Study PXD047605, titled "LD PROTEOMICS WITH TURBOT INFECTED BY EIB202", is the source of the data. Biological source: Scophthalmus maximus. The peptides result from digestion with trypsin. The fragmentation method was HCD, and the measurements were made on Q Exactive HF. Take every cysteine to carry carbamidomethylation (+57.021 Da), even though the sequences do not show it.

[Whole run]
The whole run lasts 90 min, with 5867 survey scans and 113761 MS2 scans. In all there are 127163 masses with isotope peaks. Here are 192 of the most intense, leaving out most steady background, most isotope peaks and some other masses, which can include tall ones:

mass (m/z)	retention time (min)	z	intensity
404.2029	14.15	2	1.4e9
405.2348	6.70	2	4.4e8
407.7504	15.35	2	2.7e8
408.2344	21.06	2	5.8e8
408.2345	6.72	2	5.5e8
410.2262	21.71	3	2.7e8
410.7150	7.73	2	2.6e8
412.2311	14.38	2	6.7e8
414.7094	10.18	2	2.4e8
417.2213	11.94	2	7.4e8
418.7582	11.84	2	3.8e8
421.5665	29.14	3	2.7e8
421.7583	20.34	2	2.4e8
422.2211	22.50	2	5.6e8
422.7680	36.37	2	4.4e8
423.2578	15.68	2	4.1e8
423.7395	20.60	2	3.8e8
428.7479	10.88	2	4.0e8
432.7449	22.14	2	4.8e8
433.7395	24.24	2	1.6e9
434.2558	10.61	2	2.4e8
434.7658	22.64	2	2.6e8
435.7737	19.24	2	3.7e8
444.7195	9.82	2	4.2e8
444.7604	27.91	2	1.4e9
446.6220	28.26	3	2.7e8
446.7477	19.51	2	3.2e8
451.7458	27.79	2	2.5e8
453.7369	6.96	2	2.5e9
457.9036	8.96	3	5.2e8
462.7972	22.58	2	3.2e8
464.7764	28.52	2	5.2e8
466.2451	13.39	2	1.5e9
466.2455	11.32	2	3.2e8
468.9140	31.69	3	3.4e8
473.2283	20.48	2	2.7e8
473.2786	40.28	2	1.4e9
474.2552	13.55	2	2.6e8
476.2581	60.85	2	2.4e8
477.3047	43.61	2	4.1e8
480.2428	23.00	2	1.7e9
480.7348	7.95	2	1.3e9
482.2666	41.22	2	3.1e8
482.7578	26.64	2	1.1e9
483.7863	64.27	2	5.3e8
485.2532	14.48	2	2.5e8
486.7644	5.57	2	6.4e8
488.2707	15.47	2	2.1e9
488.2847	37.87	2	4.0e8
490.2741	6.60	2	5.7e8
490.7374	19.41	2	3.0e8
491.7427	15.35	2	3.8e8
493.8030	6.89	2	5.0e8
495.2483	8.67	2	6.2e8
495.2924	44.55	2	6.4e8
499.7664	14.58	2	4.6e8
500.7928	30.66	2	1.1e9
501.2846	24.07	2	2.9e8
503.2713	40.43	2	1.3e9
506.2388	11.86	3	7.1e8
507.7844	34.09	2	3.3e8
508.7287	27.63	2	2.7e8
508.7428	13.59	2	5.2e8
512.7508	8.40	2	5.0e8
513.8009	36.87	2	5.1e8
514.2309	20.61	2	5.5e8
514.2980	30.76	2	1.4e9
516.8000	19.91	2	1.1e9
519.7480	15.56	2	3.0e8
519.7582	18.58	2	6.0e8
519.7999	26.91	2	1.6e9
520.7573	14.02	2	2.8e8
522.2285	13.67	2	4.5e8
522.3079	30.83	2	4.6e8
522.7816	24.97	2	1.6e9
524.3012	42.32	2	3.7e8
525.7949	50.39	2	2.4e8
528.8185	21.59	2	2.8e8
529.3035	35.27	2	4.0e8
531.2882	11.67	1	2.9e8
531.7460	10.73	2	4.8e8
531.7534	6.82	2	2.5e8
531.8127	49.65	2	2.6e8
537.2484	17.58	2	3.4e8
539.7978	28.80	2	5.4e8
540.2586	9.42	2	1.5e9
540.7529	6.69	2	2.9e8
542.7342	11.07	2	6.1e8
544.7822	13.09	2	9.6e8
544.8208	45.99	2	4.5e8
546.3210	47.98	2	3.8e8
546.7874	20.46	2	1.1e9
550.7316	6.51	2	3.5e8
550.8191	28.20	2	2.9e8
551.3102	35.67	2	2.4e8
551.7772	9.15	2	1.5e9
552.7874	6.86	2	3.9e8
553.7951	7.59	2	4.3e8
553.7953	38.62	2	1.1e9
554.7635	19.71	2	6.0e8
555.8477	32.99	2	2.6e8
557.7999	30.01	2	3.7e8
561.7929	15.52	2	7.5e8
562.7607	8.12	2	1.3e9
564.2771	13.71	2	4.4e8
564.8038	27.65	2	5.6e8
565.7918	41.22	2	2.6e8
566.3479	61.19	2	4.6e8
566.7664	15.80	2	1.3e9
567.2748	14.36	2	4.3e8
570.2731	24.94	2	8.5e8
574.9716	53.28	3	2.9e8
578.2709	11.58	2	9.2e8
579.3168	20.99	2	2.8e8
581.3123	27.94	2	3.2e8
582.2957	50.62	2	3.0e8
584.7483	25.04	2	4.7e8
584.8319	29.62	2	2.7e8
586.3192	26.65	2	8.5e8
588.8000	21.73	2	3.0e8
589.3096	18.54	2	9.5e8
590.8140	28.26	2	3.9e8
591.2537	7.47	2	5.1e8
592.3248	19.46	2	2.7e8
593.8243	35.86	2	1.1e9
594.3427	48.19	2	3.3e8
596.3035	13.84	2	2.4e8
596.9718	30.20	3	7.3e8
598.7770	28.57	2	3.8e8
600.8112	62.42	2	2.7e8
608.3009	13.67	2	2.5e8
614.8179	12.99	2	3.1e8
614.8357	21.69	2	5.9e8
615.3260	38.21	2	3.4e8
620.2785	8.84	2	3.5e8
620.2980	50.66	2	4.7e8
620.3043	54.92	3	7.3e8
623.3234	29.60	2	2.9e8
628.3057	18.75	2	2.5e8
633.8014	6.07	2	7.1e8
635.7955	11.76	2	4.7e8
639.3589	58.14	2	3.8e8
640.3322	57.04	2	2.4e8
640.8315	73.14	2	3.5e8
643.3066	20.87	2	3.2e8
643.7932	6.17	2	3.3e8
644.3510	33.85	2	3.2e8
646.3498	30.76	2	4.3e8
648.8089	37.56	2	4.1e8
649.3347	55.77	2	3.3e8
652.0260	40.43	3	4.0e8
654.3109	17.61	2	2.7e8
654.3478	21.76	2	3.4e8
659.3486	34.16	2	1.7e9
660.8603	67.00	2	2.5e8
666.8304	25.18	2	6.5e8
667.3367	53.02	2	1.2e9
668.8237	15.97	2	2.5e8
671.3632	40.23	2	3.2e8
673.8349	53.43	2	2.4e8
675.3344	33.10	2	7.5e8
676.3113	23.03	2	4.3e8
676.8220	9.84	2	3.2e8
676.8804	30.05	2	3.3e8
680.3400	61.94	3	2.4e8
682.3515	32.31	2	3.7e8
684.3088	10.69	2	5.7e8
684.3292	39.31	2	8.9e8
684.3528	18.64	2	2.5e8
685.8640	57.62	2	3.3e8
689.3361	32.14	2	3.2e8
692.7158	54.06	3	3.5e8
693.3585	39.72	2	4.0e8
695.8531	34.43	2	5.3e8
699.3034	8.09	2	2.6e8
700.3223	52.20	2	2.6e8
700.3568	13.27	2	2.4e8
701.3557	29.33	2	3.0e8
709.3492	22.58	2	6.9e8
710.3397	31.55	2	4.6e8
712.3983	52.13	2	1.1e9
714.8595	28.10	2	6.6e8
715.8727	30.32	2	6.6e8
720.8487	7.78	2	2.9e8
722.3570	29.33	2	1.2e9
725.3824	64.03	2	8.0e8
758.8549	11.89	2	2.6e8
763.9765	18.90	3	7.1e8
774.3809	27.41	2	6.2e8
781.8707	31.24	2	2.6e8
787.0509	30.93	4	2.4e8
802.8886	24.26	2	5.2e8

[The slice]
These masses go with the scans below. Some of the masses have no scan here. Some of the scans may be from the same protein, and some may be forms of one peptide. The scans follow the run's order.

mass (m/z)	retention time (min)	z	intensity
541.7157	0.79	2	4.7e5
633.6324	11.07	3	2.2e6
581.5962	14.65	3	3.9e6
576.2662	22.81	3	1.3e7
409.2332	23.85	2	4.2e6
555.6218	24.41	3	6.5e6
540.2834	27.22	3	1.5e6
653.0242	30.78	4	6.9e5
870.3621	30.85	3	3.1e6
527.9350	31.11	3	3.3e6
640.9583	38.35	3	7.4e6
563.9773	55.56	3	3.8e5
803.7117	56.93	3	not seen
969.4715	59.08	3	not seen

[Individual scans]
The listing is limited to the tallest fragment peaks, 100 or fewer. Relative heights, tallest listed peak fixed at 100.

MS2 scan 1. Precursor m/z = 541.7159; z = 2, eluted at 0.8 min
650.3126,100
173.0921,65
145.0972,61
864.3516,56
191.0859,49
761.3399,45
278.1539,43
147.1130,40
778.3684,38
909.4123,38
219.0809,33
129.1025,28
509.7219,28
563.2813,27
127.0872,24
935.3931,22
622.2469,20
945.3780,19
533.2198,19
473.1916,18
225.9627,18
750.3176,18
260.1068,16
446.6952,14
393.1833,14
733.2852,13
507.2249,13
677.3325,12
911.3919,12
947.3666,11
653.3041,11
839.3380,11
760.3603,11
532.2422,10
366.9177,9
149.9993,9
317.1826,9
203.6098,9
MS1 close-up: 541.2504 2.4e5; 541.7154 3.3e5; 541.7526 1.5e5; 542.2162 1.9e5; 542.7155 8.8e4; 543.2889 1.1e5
Peak identities: 147.1130 [y1 +K] | 278.1539 [y2 +M] | 393.1833 [y3 +D] | 507.2249 [y4 +N] | 622.2469 [y5 +D] | 750.3176 [y6 +Q] | 864.3516 [y7 +N] | 935.3931 [y8 +A] | 219.0809 [b2 +M[+15.9949]A] | 129.1025 [y1-H2O] | 733.2852 [y6-NH3] | 191.0859 [a2] | 509.7219 [p-CH4SO²⁺]
First choice: M[+15.9949]ANQDNDMK - almost certain, 99%
Protein: Calumenin b (calub, A0A2U9BW86)
Likely also present: TAMQSGGNSTK (2+, m/z 541.25): 173.0921 [b2] | 563.2813 [y6] | 650.3126 [y7] | 778.3684 [y8] | 909.4123 [y9]

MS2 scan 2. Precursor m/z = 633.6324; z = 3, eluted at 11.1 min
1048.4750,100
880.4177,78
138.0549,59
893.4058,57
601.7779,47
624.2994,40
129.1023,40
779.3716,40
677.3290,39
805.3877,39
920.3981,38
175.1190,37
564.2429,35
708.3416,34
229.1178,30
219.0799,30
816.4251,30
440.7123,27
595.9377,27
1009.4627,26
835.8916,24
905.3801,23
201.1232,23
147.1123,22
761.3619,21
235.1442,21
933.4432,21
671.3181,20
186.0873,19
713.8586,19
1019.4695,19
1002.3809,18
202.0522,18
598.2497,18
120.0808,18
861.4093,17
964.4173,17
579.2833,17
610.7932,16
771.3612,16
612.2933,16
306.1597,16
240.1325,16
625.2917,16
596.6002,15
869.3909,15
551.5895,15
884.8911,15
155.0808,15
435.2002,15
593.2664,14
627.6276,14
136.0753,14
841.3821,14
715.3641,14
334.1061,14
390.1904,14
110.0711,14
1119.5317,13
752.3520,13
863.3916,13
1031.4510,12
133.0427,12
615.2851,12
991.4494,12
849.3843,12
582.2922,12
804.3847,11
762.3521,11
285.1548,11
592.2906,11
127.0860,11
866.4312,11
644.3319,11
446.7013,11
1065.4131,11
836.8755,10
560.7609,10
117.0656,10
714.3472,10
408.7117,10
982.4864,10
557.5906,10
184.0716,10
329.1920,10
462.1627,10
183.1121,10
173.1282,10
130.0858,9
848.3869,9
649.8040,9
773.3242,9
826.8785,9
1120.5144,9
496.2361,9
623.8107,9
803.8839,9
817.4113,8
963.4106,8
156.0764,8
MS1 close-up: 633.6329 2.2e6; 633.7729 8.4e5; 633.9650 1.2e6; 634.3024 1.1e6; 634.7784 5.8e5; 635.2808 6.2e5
Peak identities: 175.1190 [y1 +R] | 579.2833 [y4 +EM[+15.9949]K] | 708.3416 [y5 +E] | 779.3716 [y6 +A] | 390.1904 [y6²⁺] | 880.4177 [y7 +T] | 440.7123 [y7²⁺] | 592.2906 [y10²⁺ +GFV] | 649.8040 [y11²⁺ +D] | 713.8586 [y12²⁺ +K] | 771.3612 [y13²⁺ +D] | 835.8916 [y14²⁺ +E] | 557.5906 [y14³⁺] | 893.4058 [y15²⁺ +D] | 595.9377 [y15³⁺] | 229.1178 [b2 +ID] | 773.3242 [b7] | 920.3981 [b8 +F] | 1019.4695 [b9 +V] | 1120.5144 [b10 +T] | 560.7609 [b10²⁺] | 644.3319 [y5-CH4SO] | 761.3619 [y6-H2O] | 762.3521 [y6-NH3] | 816.4251 [y7-CH4SO] | 863.3916 [y7-NH3] | 408.7117 [y7-CH4SO²⁺] | 803.8839 [y14-CH4SO²⁺] | 826.8785 [y14-H2O²⁺] | 884.8911 [y15-NH3²⁺] | 201.1232 [a2] | 627.6276 [p-H2O³⁺] | 120.0808 [imm F] | 804.3847 [y14-CH4SO²⁺ iso1]
First choice: IDEDKDGFVTAEEM[+15.9949]KR - almost certain, 99%
Protein: Calumenin b (calub, A0A2U9BW86)

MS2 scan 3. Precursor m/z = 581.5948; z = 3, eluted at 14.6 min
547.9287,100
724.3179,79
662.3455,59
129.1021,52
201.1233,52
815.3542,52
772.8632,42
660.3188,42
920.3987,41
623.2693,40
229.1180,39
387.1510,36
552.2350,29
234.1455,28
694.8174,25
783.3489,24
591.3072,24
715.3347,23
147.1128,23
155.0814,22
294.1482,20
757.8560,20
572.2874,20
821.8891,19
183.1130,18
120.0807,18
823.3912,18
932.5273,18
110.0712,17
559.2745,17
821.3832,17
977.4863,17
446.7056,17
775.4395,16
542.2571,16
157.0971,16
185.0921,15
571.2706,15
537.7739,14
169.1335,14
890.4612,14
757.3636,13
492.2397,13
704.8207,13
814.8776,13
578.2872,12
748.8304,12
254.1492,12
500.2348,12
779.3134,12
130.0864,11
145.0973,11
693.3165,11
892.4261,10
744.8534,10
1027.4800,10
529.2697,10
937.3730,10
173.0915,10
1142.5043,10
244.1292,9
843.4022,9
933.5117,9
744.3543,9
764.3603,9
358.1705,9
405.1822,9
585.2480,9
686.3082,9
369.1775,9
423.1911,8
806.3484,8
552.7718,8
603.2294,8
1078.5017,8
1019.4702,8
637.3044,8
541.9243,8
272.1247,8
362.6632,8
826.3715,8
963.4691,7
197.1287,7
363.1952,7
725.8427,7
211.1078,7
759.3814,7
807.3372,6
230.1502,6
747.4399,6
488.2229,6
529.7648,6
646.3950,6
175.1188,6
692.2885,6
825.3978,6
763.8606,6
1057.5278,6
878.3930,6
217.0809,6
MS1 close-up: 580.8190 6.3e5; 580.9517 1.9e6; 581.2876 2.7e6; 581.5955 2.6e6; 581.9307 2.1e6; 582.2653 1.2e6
Against scan 2, the neutral mass is about 156.11 Da lighter. Recurring here: scan 2's b2, b8 and b9. Shifted by that mass, divided by the ion's charge: scan 2's y5 to 552.2350 (y4 here), y6 to 623.2693 (y5 here), y7 to 724.3179 (y6 here), y7²⁺ to 362.6632 (y6²⁺ here), y13²⁺ to 693.3165 (y12²⁺ here).
Peak identities: 147.1128 [y1 +K] | 294.1482 [y2 +M[+15.9949]] | 423.1911 [y3 +E] | 552.2350 [y4 +E] | 623.2693 [y5 +A] | 724.3179 [y6 +T] | 362.6632 [y6²⁺] | 823.3912 [y7 +V] | 1027.4800 [y9 +GF] | 1142.5043 [y10 +D] | 693.3165 [y12²⁺ +DK] | 815.3542 [y14²⁺ +DE] | 229.1180 [b2 +ID] | 920.3987 [b8] | 1019.4702 [b9 +V] | 129.1021 [y1-H2O] | 130.0864 [y1-NH3] | 230.1502 [y2-CH4SO] | 405.1822 [y3-H2O] | 559.2745 [y5-CH4SO] | 660.3188 [y6-CH4SO] | 1078.5017 [y10-CH4SO] | 748.8304 [y13-H2O²⁺] | 783.3489 [y14-CH4SO²⁺] | 211.1078 [b2-H2O] | 201.1233 [a2] | 120.0807 [imm F]
First choice: IDEDKDGFVTAEEM[+15.9949]K - highly likely, 90%
Protein: Calumenin b (calub, A0A2U9BW86)

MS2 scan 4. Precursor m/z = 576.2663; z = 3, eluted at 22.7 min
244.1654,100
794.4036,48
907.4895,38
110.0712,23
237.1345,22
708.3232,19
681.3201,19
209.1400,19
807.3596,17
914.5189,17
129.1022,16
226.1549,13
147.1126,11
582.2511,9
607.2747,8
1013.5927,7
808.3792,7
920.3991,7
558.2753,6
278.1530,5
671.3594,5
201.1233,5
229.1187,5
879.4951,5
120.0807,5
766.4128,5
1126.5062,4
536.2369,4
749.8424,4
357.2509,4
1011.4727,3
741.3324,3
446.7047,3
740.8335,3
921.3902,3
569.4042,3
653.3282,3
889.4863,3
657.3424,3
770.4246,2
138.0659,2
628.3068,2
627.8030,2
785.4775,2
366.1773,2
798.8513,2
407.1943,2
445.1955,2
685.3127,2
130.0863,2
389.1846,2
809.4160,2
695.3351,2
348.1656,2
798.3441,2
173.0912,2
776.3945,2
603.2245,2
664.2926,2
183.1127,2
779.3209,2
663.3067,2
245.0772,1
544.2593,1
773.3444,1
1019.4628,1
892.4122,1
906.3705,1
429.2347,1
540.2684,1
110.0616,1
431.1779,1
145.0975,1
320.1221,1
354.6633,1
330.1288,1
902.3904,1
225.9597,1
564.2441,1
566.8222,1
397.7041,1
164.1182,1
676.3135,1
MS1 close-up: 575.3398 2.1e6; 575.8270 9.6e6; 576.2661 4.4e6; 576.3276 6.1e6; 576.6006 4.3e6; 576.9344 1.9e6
Relative to scan 3, the neutral mass is about 15.99 Da lighter. The peaks in common include that scan's b2, b8, b9 and y1. Shifted by that mass, divided by the ion's charge: scan 3's y4 to 536.2369, y5 to 607.2747, y6 to 708.3232, y6²⁺ to 354.6633, y9 to 1011.4727.
Peak identities: 147.1126 [y1 +K] | 278.1530 [y2 +M] | 407.1943 [y3 +E] | 536.2369 [y4 +E] | 607.2747 [y5 +A] | 708.3232 [y6 +T] | 354.6633 [y6²⁺] | 1011.4727 [y9 +GFV] | 1126.5062 [y10 +D] | 627.8030 [y11²⁺ +K] | 685.3127 [y12²⁺ +D] | 749.8424 [y13²⁺ +E] | 807.3596 [y14²⁺ +D] | 229.1187 [b2 +ID] | 920.3991 [b8] | 1019.4628 [b9 +V] | 129.1022 [y1-H2O] | 130.0863 [y1-NH3] | 389.1846 [y3-H2O] | 676.3135 [y12-H2O²⁺] | 740.8335 [y13-H2O²⁺] | 741.3324 [y13-NH3²⁺] | 798.3441 [y14-H2O²⁺] | 798.8513 [y14-NH3²⁺] | 902.3904 [b8-H2O] | 201.1233 [a2] | 320.1221 [int. DGF] | 330.1288 [int. AEE] | 431.1779 [int. TAEE] | 120.0807 [imm F] | 628.3068 [y11²⁺ iso1]
First choice: IDEDKDGFVTAEEMK - almost certain, 99%
Protein: Calumenin b (calub, A0A2U9BW86)
Likely also present: HVETDVLIPK (2+, m/z 575.83): 237.1345 [b2] | 244.1654 [y2] | 357.2509 [y3] | 366.1773 [b3] | 569.4042 [y5] | 582.2511 [b5] | 681.3201 [b6] | 785.4775 [y7] | 794.4036 [b7] | 907.4895 [b8] | 914.5189 [y8] | 1013.5927 [y9]

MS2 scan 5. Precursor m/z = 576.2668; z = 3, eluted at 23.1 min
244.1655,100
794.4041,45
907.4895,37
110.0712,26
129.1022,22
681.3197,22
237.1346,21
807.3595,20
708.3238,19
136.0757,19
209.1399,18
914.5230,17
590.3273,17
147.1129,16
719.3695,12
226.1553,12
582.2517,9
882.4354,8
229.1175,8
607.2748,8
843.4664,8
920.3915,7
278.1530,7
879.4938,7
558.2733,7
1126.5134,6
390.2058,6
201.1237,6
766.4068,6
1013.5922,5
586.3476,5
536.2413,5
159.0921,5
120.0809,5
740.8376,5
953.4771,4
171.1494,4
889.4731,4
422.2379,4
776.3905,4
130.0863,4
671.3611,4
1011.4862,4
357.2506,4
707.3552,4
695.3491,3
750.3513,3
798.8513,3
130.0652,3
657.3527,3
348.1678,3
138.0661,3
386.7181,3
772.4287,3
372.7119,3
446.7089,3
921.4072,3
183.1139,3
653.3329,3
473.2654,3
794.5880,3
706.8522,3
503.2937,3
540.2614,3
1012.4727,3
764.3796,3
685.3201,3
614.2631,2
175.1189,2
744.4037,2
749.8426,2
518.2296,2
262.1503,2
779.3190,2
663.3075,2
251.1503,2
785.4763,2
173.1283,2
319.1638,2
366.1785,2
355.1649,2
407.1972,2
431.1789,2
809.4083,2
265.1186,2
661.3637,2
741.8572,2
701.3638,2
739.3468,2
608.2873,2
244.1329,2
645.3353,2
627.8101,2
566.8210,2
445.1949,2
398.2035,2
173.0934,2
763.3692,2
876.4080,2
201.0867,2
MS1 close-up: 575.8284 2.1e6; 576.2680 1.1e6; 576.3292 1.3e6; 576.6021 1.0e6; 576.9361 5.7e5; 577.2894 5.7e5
Same precursor as scan 4 and at about the same time. The peaks in common include scan 4's y5, y6, y9, y10, y11²⁺, y12²⁺, y13²⁺ and y14²⁺.
Peak identities: 147.1129 [y1 +K] | 278.1530 [y2 +M] | 407.1972 [y3 +E] | 536.2413 [y4 +E] | 607.2748 [y5 +A] | 708.3238 [y6 +T] | 1011.4862 [y9 +GFV] | 1126.5134 [y10 +D] | 627.8101 [y11²⁺ +K] | 685.3201 [y12²⁺ +D] | 749.8426 [y13²⁺ +E] | 807.3595 [y14²⁺ +D] | 229.1175 [b2 +ID] | 920.3915 [b8] | 129.1022 [y1-H2O] | 130.0863 [y1-NH3] | 518.2296 [y4-H2O] | 740.8376 [y13-H2O²⁺] | 798.8513 [y14-NH3²⁺] | 201.1237 [a2] | 120.0809 [imm F]
First choice: IDEDKDGFVTAEEMK - almost certain, 99%
Protein: Calumenin b (calub, A0A2U9BW86)
Likely also present: HVETDVLIPK (2+, m/z 575.83): 237.1346 [b2] | 244.1655 [y2] | 357.2506 [y3] | 366.1785 [b3] | 582.2517 [b5] | 681.3197 [b6] | 785.4763 [y7] | 794.4041 [b7] | 907.4895 [b8] | 914.5230 [y8] | 1013.5922 [y9]

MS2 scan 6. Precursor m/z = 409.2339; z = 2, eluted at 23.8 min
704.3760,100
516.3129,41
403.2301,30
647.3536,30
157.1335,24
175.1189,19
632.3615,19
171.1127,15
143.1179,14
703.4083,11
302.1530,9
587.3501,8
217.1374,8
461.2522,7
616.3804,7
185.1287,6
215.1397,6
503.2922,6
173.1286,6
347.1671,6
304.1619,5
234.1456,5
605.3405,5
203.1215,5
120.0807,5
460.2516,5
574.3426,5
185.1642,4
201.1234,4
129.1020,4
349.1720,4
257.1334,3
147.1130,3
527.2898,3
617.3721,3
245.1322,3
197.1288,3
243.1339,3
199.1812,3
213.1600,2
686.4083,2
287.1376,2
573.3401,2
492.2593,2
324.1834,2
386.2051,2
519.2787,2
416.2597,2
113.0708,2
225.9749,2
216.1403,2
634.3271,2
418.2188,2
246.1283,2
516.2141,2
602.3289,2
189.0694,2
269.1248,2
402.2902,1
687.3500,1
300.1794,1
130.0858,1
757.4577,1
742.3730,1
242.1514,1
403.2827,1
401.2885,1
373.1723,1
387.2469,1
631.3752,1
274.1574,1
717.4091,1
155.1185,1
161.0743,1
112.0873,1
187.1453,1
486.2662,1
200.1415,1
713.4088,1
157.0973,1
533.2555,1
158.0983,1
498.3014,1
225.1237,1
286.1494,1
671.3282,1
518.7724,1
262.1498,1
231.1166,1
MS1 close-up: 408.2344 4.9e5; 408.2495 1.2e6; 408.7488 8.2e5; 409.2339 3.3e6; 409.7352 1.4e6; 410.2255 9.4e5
Peak identities: 175.1189 [y1 +R] | 304.1619 [y2 +E] | 403.2301 [y3 +V] | 516.3129 [y4 +L] | 647.3536 [y5 +M] | 324.1834 [y5²⁺] | 704.3760 [y6 +G] | 171.1127 [b2 +LG] | 302.1530 [b3 +M] | 286.1494 [y2-H2O] | 287.1376 [y2-NH3] | 386.2051 [y3-NH3] | 498.3014 [y4-H2O] | 687.3500 [y6-NH3] | 143.1179 [a2] | 274.1574 [a3] | 161.0743 [int. GM-CO] | 185.1642 [int. LV-CO] | 189.0694 [int. GM] | 213.1600 [int. LV] | 217.1374 [int. ML-CO] | 245.1322 [int. ML] | 112.0873 [imm R-NH3]
First choice: LGMLVER - almost certain, 99%
Protein: Calumenin b (calub, A0A2U9BW86)

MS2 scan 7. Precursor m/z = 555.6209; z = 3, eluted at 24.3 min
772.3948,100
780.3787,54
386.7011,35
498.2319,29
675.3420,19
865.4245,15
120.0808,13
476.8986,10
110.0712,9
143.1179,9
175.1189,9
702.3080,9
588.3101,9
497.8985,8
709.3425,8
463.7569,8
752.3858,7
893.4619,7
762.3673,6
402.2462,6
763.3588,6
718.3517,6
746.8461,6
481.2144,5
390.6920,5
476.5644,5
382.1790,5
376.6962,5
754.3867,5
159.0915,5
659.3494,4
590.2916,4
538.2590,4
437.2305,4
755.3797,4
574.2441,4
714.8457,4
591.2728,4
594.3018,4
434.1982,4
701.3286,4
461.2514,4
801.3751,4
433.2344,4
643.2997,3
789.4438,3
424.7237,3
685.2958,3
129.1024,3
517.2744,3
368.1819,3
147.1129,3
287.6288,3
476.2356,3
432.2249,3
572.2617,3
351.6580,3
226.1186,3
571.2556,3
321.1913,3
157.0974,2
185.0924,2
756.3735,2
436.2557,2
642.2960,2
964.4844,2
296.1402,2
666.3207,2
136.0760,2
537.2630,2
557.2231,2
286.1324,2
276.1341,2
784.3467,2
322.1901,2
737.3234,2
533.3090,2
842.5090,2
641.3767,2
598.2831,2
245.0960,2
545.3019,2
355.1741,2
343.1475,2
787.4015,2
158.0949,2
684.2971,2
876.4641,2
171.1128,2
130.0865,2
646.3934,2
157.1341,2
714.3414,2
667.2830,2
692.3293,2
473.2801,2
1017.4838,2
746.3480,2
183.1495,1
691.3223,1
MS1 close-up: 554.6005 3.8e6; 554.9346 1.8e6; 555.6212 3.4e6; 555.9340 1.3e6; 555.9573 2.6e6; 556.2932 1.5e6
Peak identities: no ion series assigned
First choice: unassigned
A peptide near this m/z would explain some peaks: DKDSQQVFQEWQK (3+, m/z 555.93): 147.1129 [y1] | 461.2514 [y3] | 574.2441 [b5] | 590.2916 [y4] | 702.3080 [b6] | 718.3517 [y5] | 801.3751 [b7] | 865.4245 [y6] | 964.4844 [y7]

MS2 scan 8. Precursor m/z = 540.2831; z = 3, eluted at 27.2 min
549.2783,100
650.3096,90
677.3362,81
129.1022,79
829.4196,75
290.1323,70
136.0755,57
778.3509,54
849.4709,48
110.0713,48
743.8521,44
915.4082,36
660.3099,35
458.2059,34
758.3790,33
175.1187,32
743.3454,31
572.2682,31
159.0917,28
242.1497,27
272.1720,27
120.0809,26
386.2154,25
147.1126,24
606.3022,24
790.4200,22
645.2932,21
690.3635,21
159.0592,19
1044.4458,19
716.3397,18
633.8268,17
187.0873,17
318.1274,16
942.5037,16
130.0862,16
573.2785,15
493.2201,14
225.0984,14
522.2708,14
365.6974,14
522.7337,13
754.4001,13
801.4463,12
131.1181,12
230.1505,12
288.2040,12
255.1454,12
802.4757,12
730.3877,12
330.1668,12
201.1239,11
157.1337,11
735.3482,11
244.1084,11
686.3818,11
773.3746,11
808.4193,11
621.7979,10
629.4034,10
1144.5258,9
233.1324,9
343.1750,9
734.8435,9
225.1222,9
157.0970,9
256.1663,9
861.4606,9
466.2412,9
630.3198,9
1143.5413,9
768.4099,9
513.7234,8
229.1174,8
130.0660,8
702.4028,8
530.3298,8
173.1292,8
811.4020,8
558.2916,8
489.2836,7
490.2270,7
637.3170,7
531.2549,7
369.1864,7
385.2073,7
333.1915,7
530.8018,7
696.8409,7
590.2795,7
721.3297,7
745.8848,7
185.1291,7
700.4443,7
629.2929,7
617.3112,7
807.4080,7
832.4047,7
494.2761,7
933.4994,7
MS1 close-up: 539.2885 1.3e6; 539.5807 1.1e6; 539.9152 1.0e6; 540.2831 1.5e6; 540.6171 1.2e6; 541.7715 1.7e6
Peak identities: no ion series assigned
First choice: none found
A peptide near this m/z would explain some peaks: MWGVVEHGDIGCTR (3+, m/z 539.58): 175.1187 [y1] | 318.1274 [b2] | 493.2201 [y4] | 606.3022 [y5] | 721.3297 [y6] | 778.3509 [y7] | 915.4082 [y8] | 1044.4458 [y9]

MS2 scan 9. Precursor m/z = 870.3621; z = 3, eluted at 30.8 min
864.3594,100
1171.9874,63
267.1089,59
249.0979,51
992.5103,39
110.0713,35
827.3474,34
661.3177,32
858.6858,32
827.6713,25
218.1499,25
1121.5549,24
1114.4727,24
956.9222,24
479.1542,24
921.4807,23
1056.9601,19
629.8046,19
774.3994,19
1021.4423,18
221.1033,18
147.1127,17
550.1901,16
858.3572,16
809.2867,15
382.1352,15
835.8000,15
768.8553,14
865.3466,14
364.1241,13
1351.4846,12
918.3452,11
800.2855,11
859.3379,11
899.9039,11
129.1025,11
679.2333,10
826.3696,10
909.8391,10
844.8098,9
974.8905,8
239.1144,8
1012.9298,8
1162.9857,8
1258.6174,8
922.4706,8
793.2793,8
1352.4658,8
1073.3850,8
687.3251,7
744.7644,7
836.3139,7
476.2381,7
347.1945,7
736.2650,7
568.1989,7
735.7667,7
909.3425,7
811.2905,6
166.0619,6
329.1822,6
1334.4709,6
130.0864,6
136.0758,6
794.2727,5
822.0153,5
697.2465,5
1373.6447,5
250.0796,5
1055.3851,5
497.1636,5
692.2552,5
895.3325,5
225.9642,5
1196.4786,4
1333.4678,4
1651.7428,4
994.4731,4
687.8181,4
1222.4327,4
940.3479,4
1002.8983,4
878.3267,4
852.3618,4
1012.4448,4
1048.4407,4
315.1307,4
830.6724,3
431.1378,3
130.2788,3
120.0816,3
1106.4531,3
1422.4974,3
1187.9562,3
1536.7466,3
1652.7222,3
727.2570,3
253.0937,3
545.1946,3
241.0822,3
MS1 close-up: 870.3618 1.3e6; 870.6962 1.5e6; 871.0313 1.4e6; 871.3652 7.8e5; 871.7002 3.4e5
Peak identities: 147.1127 [y1 +K] | 218.1499 [y2 +A] | 347.1945 [y3 +E] | 476.2381 [y4 +E] | 661.3177 [y6 +GQ] | 774.3994 [y7 +L] | 921.4807 [y8 +F] | 992.5103 [y9 +A] | 1121.5549 [y10 +E] | 1258.6174 [y11 +H] | 629.8046 [y11²⁺] | 1373.6447 [y12 +D] | 687.3251 [y12²⁺] | 768.8553 [y13²⁺ +Y] | 1651.7428 [y14 +D] | 826.3696 [y14²⁺] | 899.9039 [y15²⁺ +F] | 956.9222 [y16²⁺ +N] | 1021.4423 [y17²⁺ +E] | 1056.9601 [y18²⁺ +A] | 1114.4727 [y19²⁺ +D] | 1171.9874 [y20²⁺ +D] | 827.3474 [y21³⁺ +H] | 267.1089 [b2 +EH] | 382.1352 [b3 +D] | 497.1636 [b4 +D] | 568.1989 [b5 +A] | 697.2465 [b6 +E] | 811.2905 [b7 +N] | 1073.3850 [b9 +FD] | 1351.4846 [b11 +YD] | 744.7644 [b12²⁺ +H] | 809.2867 [b13²⁺ +E] | 844.8098 [b14²⁺ +A] | 918.3452 [b15²⁺ +F] | 974.8905 [b16²⁺ +L] | 1196.4786 [b20²⁺] | 129.1025 [y1-H2O] | 130.0864 [y1-NH3] | 329.1822 [y3-H2O] | 1012.4448 [y17-H2O²⁺] | 1012.9298 [y17-NH3²⁺] | 1048.4407 [y18-NH3²⁺] | 1162.9857 [y20-H2O²⁺] | 249.0979 [b2-H2O] | 364.1241 [b3-H2O] | 479.1542 [b4-H2O] | 550.1901 [b5-H2O] | 679.2333 [b6-H2O] | 793.2793 [b7-H2O] | 794.2727 [b7-NH3] | 940.3479 [b8-H2O] | 1055.3851 [b9-H2O] | 1333.4678 [b11-H2O] | 1334.4709 [b11-NH3] | 735.7667 [b12-H2O²⁺] | 736.2650 [b12-NH3²⁺] | 800.2855 [b13-H2O²⁺] | 835.8000 [b14-H2O²⁺] | 909.3425 [b15-H2O²⁺] | 909.8391 [b15-NH3²⁺] | 1187.9562 [b20-NH3²⁺] | 239.1144 [a2] | 864.3594 [p-H2O³⁺] | 253.0937 [int. HD] | 315.1307 [int. AEN] | 110.0713 [imm H] | 120.0816 [imm F] | 136.0758 [imm Y]
First choice: EHDDAENFDYDHEAFLGQEEAK - almost certain, 99%
Protein: Calumenin b (calub, A0A2U9BW86)

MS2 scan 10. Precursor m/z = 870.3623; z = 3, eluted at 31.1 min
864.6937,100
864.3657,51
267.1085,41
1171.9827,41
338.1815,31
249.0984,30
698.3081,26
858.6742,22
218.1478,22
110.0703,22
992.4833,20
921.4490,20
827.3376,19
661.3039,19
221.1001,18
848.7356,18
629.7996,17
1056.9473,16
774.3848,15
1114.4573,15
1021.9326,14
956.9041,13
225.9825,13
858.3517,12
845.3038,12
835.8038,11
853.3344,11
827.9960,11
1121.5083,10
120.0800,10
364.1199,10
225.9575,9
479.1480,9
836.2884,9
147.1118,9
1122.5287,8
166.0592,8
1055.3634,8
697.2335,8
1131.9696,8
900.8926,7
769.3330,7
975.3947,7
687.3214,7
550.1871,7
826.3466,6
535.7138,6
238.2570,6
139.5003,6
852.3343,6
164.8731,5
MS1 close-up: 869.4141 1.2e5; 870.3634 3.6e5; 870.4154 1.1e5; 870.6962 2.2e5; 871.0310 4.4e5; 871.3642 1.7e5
The same precursor as scan 9 and at about the same time. Recurring here: that scan's y7, y11²⁺, y12²⁺, y16²⁺, y18²⁺, y19²⁺, y20²⁺ and y21³⁺.
Peak identities: 147.1118 [y1 +K] | 218.1478 [y2 +A] | 661.3039 [y6] | 774.3848 [y7 +L] | 921.4490 [y8 +F] | 992.4833 [y9 +A] | 629.7996 [y11²⁺ +HE] | 687.3214 [y12²⁺ +D] | 826.3466 [y14²⁺ +DY] | 956.9041 [y16²⁺ +NF] | 1056.9473 [y18²⁺ +AE] | 1114.4573 [y19²⁺ +D] | 1171.9827 [y20²⁺ +D] | 827.3376 [y21³⁺ +H] | 267.1085 [b2 +EH] | 697.2335 [b6] | 249.0984 [b2-H2O] | 364.1199 [b3-H2O] | 479.1480 [b4-H2O] | 550.1871 [b5-H2O] | 1055.3634 [b9-H2O] | 835.8038 [b14-H2O²⁺] | 836.2884 [b14-NH3²⁺] | 864.3657 [p-H2O³⁺] | 864.6937 [p-NH3³⁺] | 110.0703 [imm H] | 120.0800 [imm F]
First choice: EHDDAENFDYDHEAFLGQEEAK - highly likely, 90%
Protein: Calumenin b (calub, A0A2U9BW86)

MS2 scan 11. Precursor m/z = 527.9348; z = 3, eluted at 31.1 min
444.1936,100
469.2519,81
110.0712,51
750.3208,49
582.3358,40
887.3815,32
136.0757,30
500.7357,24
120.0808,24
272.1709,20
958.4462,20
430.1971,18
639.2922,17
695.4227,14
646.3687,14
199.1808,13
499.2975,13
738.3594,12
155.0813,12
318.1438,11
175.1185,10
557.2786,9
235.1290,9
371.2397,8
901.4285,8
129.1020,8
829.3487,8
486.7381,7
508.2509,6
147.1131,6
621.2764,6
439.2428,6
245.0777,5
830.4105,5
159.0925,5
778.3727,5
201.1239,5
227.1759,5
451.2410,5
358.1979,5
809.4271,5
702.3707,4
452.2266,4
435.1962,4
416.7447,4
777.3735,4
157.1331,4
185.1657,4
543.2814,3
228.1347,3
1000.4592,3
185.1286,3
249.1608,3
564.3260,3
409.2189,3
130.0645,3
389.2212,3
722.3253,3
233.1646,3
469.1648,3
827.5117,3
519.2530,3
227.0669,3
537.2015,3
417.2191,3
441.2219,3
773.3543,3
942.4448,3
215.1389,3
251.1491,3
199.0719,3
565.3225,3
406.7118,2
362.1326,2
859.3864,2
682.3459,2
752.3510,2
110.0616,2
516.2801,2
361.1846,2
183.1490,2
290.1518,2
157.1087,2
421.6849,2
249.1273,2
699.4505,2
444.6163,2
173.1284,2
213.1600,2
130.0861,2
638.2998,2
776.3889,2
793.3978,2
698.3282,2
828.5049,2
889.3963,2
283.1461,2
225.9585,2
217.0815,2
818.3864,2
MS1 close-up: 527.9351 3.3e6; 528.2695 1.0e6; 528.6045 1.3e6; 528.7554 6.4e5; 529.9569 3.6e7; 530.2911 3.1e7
Peak identities: no ion series assigned
First choice: no confident match

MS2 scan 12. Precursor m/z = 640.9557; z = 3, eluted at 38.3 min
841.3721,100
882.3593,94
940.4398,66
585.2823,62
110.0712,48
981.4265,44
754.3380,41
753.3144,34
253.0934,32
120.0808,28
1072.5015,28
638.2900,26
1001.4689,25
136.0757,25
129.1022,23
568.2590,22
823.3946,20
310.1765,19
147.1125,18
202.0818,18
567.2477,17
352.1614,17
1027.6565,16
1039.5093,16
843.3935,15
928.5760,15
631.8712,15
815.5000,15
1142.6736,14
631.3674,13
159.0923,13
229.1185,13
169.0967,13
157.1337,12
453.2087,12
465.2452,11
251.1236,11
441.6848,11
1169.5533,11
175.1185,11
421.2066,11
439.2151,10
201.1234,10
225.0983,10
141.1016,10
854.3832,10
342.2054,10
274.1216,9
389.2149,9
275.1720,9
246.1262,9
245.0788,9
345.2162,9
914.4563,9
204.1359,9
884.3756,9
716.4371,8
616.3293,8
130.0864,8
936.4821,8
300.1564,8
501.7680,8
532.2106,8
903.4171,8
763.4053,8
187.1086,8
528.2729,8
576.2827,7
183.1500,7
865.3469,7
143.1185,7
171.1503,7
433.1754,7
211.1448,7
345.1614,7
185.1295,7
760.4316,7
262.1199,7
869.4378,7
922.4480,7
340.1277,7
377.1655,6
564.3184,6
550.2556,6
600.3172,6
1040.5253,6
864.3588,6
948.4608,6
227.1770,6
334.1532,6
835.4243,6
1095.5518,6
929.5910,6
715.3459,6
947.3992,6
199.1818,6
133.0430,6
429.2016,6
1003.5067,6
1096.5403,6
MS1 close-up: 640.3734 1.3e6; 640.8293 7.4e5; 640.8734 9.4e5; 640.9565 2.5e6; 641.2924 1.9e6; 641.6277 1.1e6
Peak identities: 147.1125 [y1 +K] | 310.1765 [y2 +Y] | 439.2151 [y3 +E] | 568.2590 [y4 +E] | 754.3380 [y5 +W] | 841.3721 [y6 +S] | 940.4398 [y7 +V] | 1039.5093 [y8 +V] | 225.0983 [b2 +SH] | 340.1277 [b3 +D] | 453.2087 [b4 +L] | 567.2477 [b5 +N] | 638.2900 [b6 +A] | 753.3144 [b7 +D] | 377.1655 [b7²⁺] | 882.3593 [b8 +E] | 441.6848 [b8²⁺] | 981.4265 [b9 +V] | 129.1022 [y1-H2O] | 130.0864 [y1-NH3] | 421.2066 [y3-H2O] | 550.2556 [y4-H2O] | 433.1754 [b8-NH3²⁺] | 169.0967 [int. VS-H2O] | 187.1086 [int. VS] | 201.1234 [int. DL-CO] | 229.1185 [int. DL] | 245.0788 [int. DE] | 110.0712 [imm H] | 136.0757 [imm Y] | 159.0923 [imm W]
First choice: SHDLNADEVVSWEEYK - almost certain, 99%
Protein: Calumenin b (calub, A0A2U9BW86)
Likely also present: HDVIVTIINAGK (2+, m/z 640.38): 204.1359 [y2] | 253.0934 [b2] | 275.1720 [y3] | 352.1614 [b3] | 389.2149 [y4] | 465.2452 [b4] | 815.5000 [y8] | 928.5760 [y9] | 1027.6565 [y10] | 1142.6736 [y11]

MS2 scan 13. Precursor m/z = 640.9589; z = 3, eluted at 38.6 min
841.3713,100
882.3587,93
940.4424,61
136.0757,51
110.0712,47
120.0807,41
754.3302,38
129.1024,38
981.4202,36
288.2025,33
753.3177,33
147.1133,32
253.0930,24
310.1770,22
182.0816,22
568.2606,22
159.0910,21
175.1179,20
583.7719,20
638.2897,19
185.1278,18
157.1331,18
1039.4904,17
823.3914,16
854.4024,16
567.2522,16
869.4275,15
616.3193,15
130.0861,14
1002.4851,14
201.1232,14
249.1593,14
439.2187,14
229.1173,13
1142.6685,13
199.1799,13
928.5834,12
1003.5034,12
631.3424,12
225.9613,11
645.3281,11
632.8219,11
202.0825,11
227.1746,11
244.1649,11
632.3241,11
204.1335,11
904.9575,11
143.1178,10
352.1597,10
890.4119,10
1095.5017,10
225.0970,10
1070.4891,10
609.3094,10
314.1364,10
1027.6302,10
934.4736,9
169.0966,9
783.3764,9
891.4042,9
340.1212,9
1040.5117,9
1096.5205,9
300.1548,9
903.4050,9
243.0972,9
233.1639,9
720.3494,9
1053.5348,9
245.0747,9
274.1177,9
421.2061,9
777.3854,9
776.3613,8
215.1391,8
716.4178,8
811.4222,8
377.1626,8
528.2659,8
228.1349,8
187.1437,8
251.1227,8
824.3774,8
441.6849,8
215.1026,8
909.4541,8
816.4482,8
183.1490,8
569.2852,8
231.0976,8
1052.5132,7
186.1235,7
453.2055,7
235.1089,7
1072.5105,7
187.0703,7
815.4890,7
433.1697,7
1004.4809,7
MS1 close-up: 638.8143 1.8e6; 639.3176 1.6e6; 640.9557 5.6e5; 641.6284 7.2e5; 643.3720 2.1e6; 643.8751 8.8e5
Same precursor as scan 12 and at about the same time. Shared peaks include scan 12's b9, y1, y2, y3, y4, y5, y6 and y7.
Peak identities: 147.1133 [y1 +K] | 310.1770 [y2 +Y] | 439.2187 [y3 +E] | 568.2606 [y4 +E] | 754.3302 [y5 +W] | 841.3713 [y6 +S] | 940.4424 [y7 +V] | 225.0970 [b2 +SH] | 340.1212 [b3 +D] | 453.2055 [b4 +L] | 567.2522 [b5 +N] | 638.2897 [b6 +A] | 753.3177 [b7 +D] | 377.1626 [b7²⁺] | 882.3587 [b8 +E] | 441.6849 [b8²⁺] | 981.4202 [b9 +V] | 129.1024 [y1-H2O] | 130.0861 [y1-NH3] | 421.2061 [y3-H2O] | 433.1697 [b8-NH3²⁺] | 187.0703 [int. AD] | 201.1232 [int. DL-CO] | 228.1349 [int. LN] | 229.1173 [int. DL] | 245.0747 [int. DE] | 253.0930 [int. HD] | 274.1177 [int. SW] | 110.0712 [imm H] | 136.0757 [imm Y] | 159.0910 [imm W]
First choice: SHDLNADEVVSWEEYK - almost certain, 99%
Protein: Calumenin b (calub, A0A2U9BW86)

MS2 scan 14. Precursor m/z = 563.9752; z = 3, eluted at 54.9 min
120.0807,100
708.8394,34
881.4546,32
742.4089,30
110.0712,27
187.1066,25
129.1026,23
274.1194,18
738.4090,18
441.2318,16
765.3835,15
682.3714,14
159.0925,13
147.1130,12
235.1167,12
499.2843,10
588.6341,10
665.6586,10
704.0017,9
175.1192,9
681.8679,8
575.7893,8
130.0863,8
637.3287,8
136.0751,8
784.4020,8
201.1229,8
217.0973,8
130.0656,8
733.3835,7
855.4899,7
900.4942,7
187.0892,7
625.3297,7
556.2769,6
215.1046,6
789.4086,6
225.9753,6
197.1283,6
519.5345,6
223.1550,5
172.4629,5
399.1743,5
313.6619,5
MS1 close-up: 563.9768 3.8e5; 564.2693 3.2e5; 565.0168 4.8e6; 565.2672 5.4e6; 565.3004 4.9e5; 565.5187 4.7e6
Peak identities: no ion series assigned
First choice: unknown

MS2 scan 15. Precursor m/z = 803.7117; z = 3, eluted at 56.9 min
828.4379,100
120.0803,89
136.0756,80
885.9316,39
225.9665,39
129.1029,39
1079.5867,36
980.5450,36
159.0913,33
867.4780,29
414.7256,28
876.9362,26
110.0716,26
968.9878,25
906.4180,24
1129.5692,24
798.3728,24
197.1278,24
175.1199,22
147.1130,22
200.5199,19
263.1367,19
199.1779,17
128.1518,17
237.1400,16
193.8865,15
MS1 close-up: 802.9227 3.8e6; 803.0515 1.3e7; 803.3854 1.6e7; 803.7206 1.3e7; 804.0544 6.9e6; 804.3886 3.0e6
Peak identities: no ion series assigned
First choice: none found

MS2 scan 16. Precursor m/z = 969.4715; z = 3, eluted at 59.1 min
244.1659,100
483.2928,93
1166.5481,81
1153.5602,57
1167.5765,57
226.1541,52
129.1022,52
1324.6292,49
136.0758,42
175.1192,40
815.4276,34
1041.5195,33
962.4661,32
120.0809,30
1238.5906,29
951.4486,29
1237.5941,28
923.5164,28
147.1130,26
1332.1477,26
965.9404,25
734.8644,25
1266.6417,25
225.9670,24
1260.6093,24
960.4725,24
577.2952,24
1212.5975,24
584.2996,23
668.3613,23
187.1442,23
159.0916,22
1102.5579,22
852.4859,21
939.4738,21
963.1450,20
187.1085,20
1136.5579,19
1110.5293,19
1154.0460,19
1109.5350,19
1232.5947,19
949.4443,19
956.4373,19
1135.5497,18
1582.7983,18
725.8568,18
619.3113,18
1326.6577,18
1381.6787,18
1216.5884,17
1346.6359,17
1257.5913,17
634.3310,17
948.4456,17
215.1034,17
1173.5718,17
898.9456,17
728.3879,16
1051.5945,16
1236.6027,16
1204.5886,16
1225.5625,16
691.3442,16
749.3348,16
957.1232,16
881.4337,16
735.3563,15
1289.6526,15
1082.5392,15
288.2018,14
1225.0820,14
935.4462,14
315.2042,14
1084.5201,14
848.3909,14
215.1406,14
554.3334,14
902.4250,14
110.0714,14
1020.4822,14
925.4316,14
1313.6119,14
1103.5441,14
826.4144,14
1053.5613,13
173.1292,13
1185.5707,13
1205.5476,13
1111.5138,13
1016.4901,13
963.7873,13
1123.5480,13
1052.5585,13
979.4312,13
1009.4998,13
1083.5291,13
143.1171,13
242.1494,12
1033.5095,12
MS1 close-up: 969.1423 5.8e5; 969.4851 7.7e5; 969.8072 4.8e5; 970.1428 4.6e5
Peak identities: no ion series assigned
First choice: unidentified

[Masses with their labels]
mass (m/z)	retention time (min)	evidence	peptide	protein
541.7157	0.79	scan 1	M[+15.9949]ANQDNDMK	calub
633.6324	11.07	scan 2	IDEDKDGFVTAEEM[+15.9949]KR	calub
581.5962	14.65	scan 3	IDEDKDGFVTAEEM[+15.9949]K	calub
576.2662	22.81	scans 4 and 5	IDEDKDGFVTAEEMK	calub
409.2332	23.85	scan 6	LGMLVER	calub
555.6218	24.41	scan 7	unassigned	-
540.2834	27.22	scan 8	unassigned	-
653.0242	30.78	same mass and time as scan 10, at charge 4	EHDDAENFDYDHEAFLGQEEAK	calub
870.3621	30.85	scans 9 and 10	EHDDAENFDYDHEAFLGQEEAK	calub
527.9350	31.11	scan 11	unassigned	-
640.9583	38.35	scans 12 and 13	SHDLNADEVVSWEEYK	calub
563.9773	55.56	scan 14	unassigned	-
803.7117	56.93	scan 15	unassigned	-
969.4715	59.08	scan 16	unassigned	-

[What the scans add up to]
- Scans 1, 2, 3, 4, 5, 6, 9, 10, 12 and 13: 6 peptides of Calumenin b (calub, A0A2U9BW86). These scans cover residues 38-59, 73-95, 115-130 and 162-170 of its 315 residues.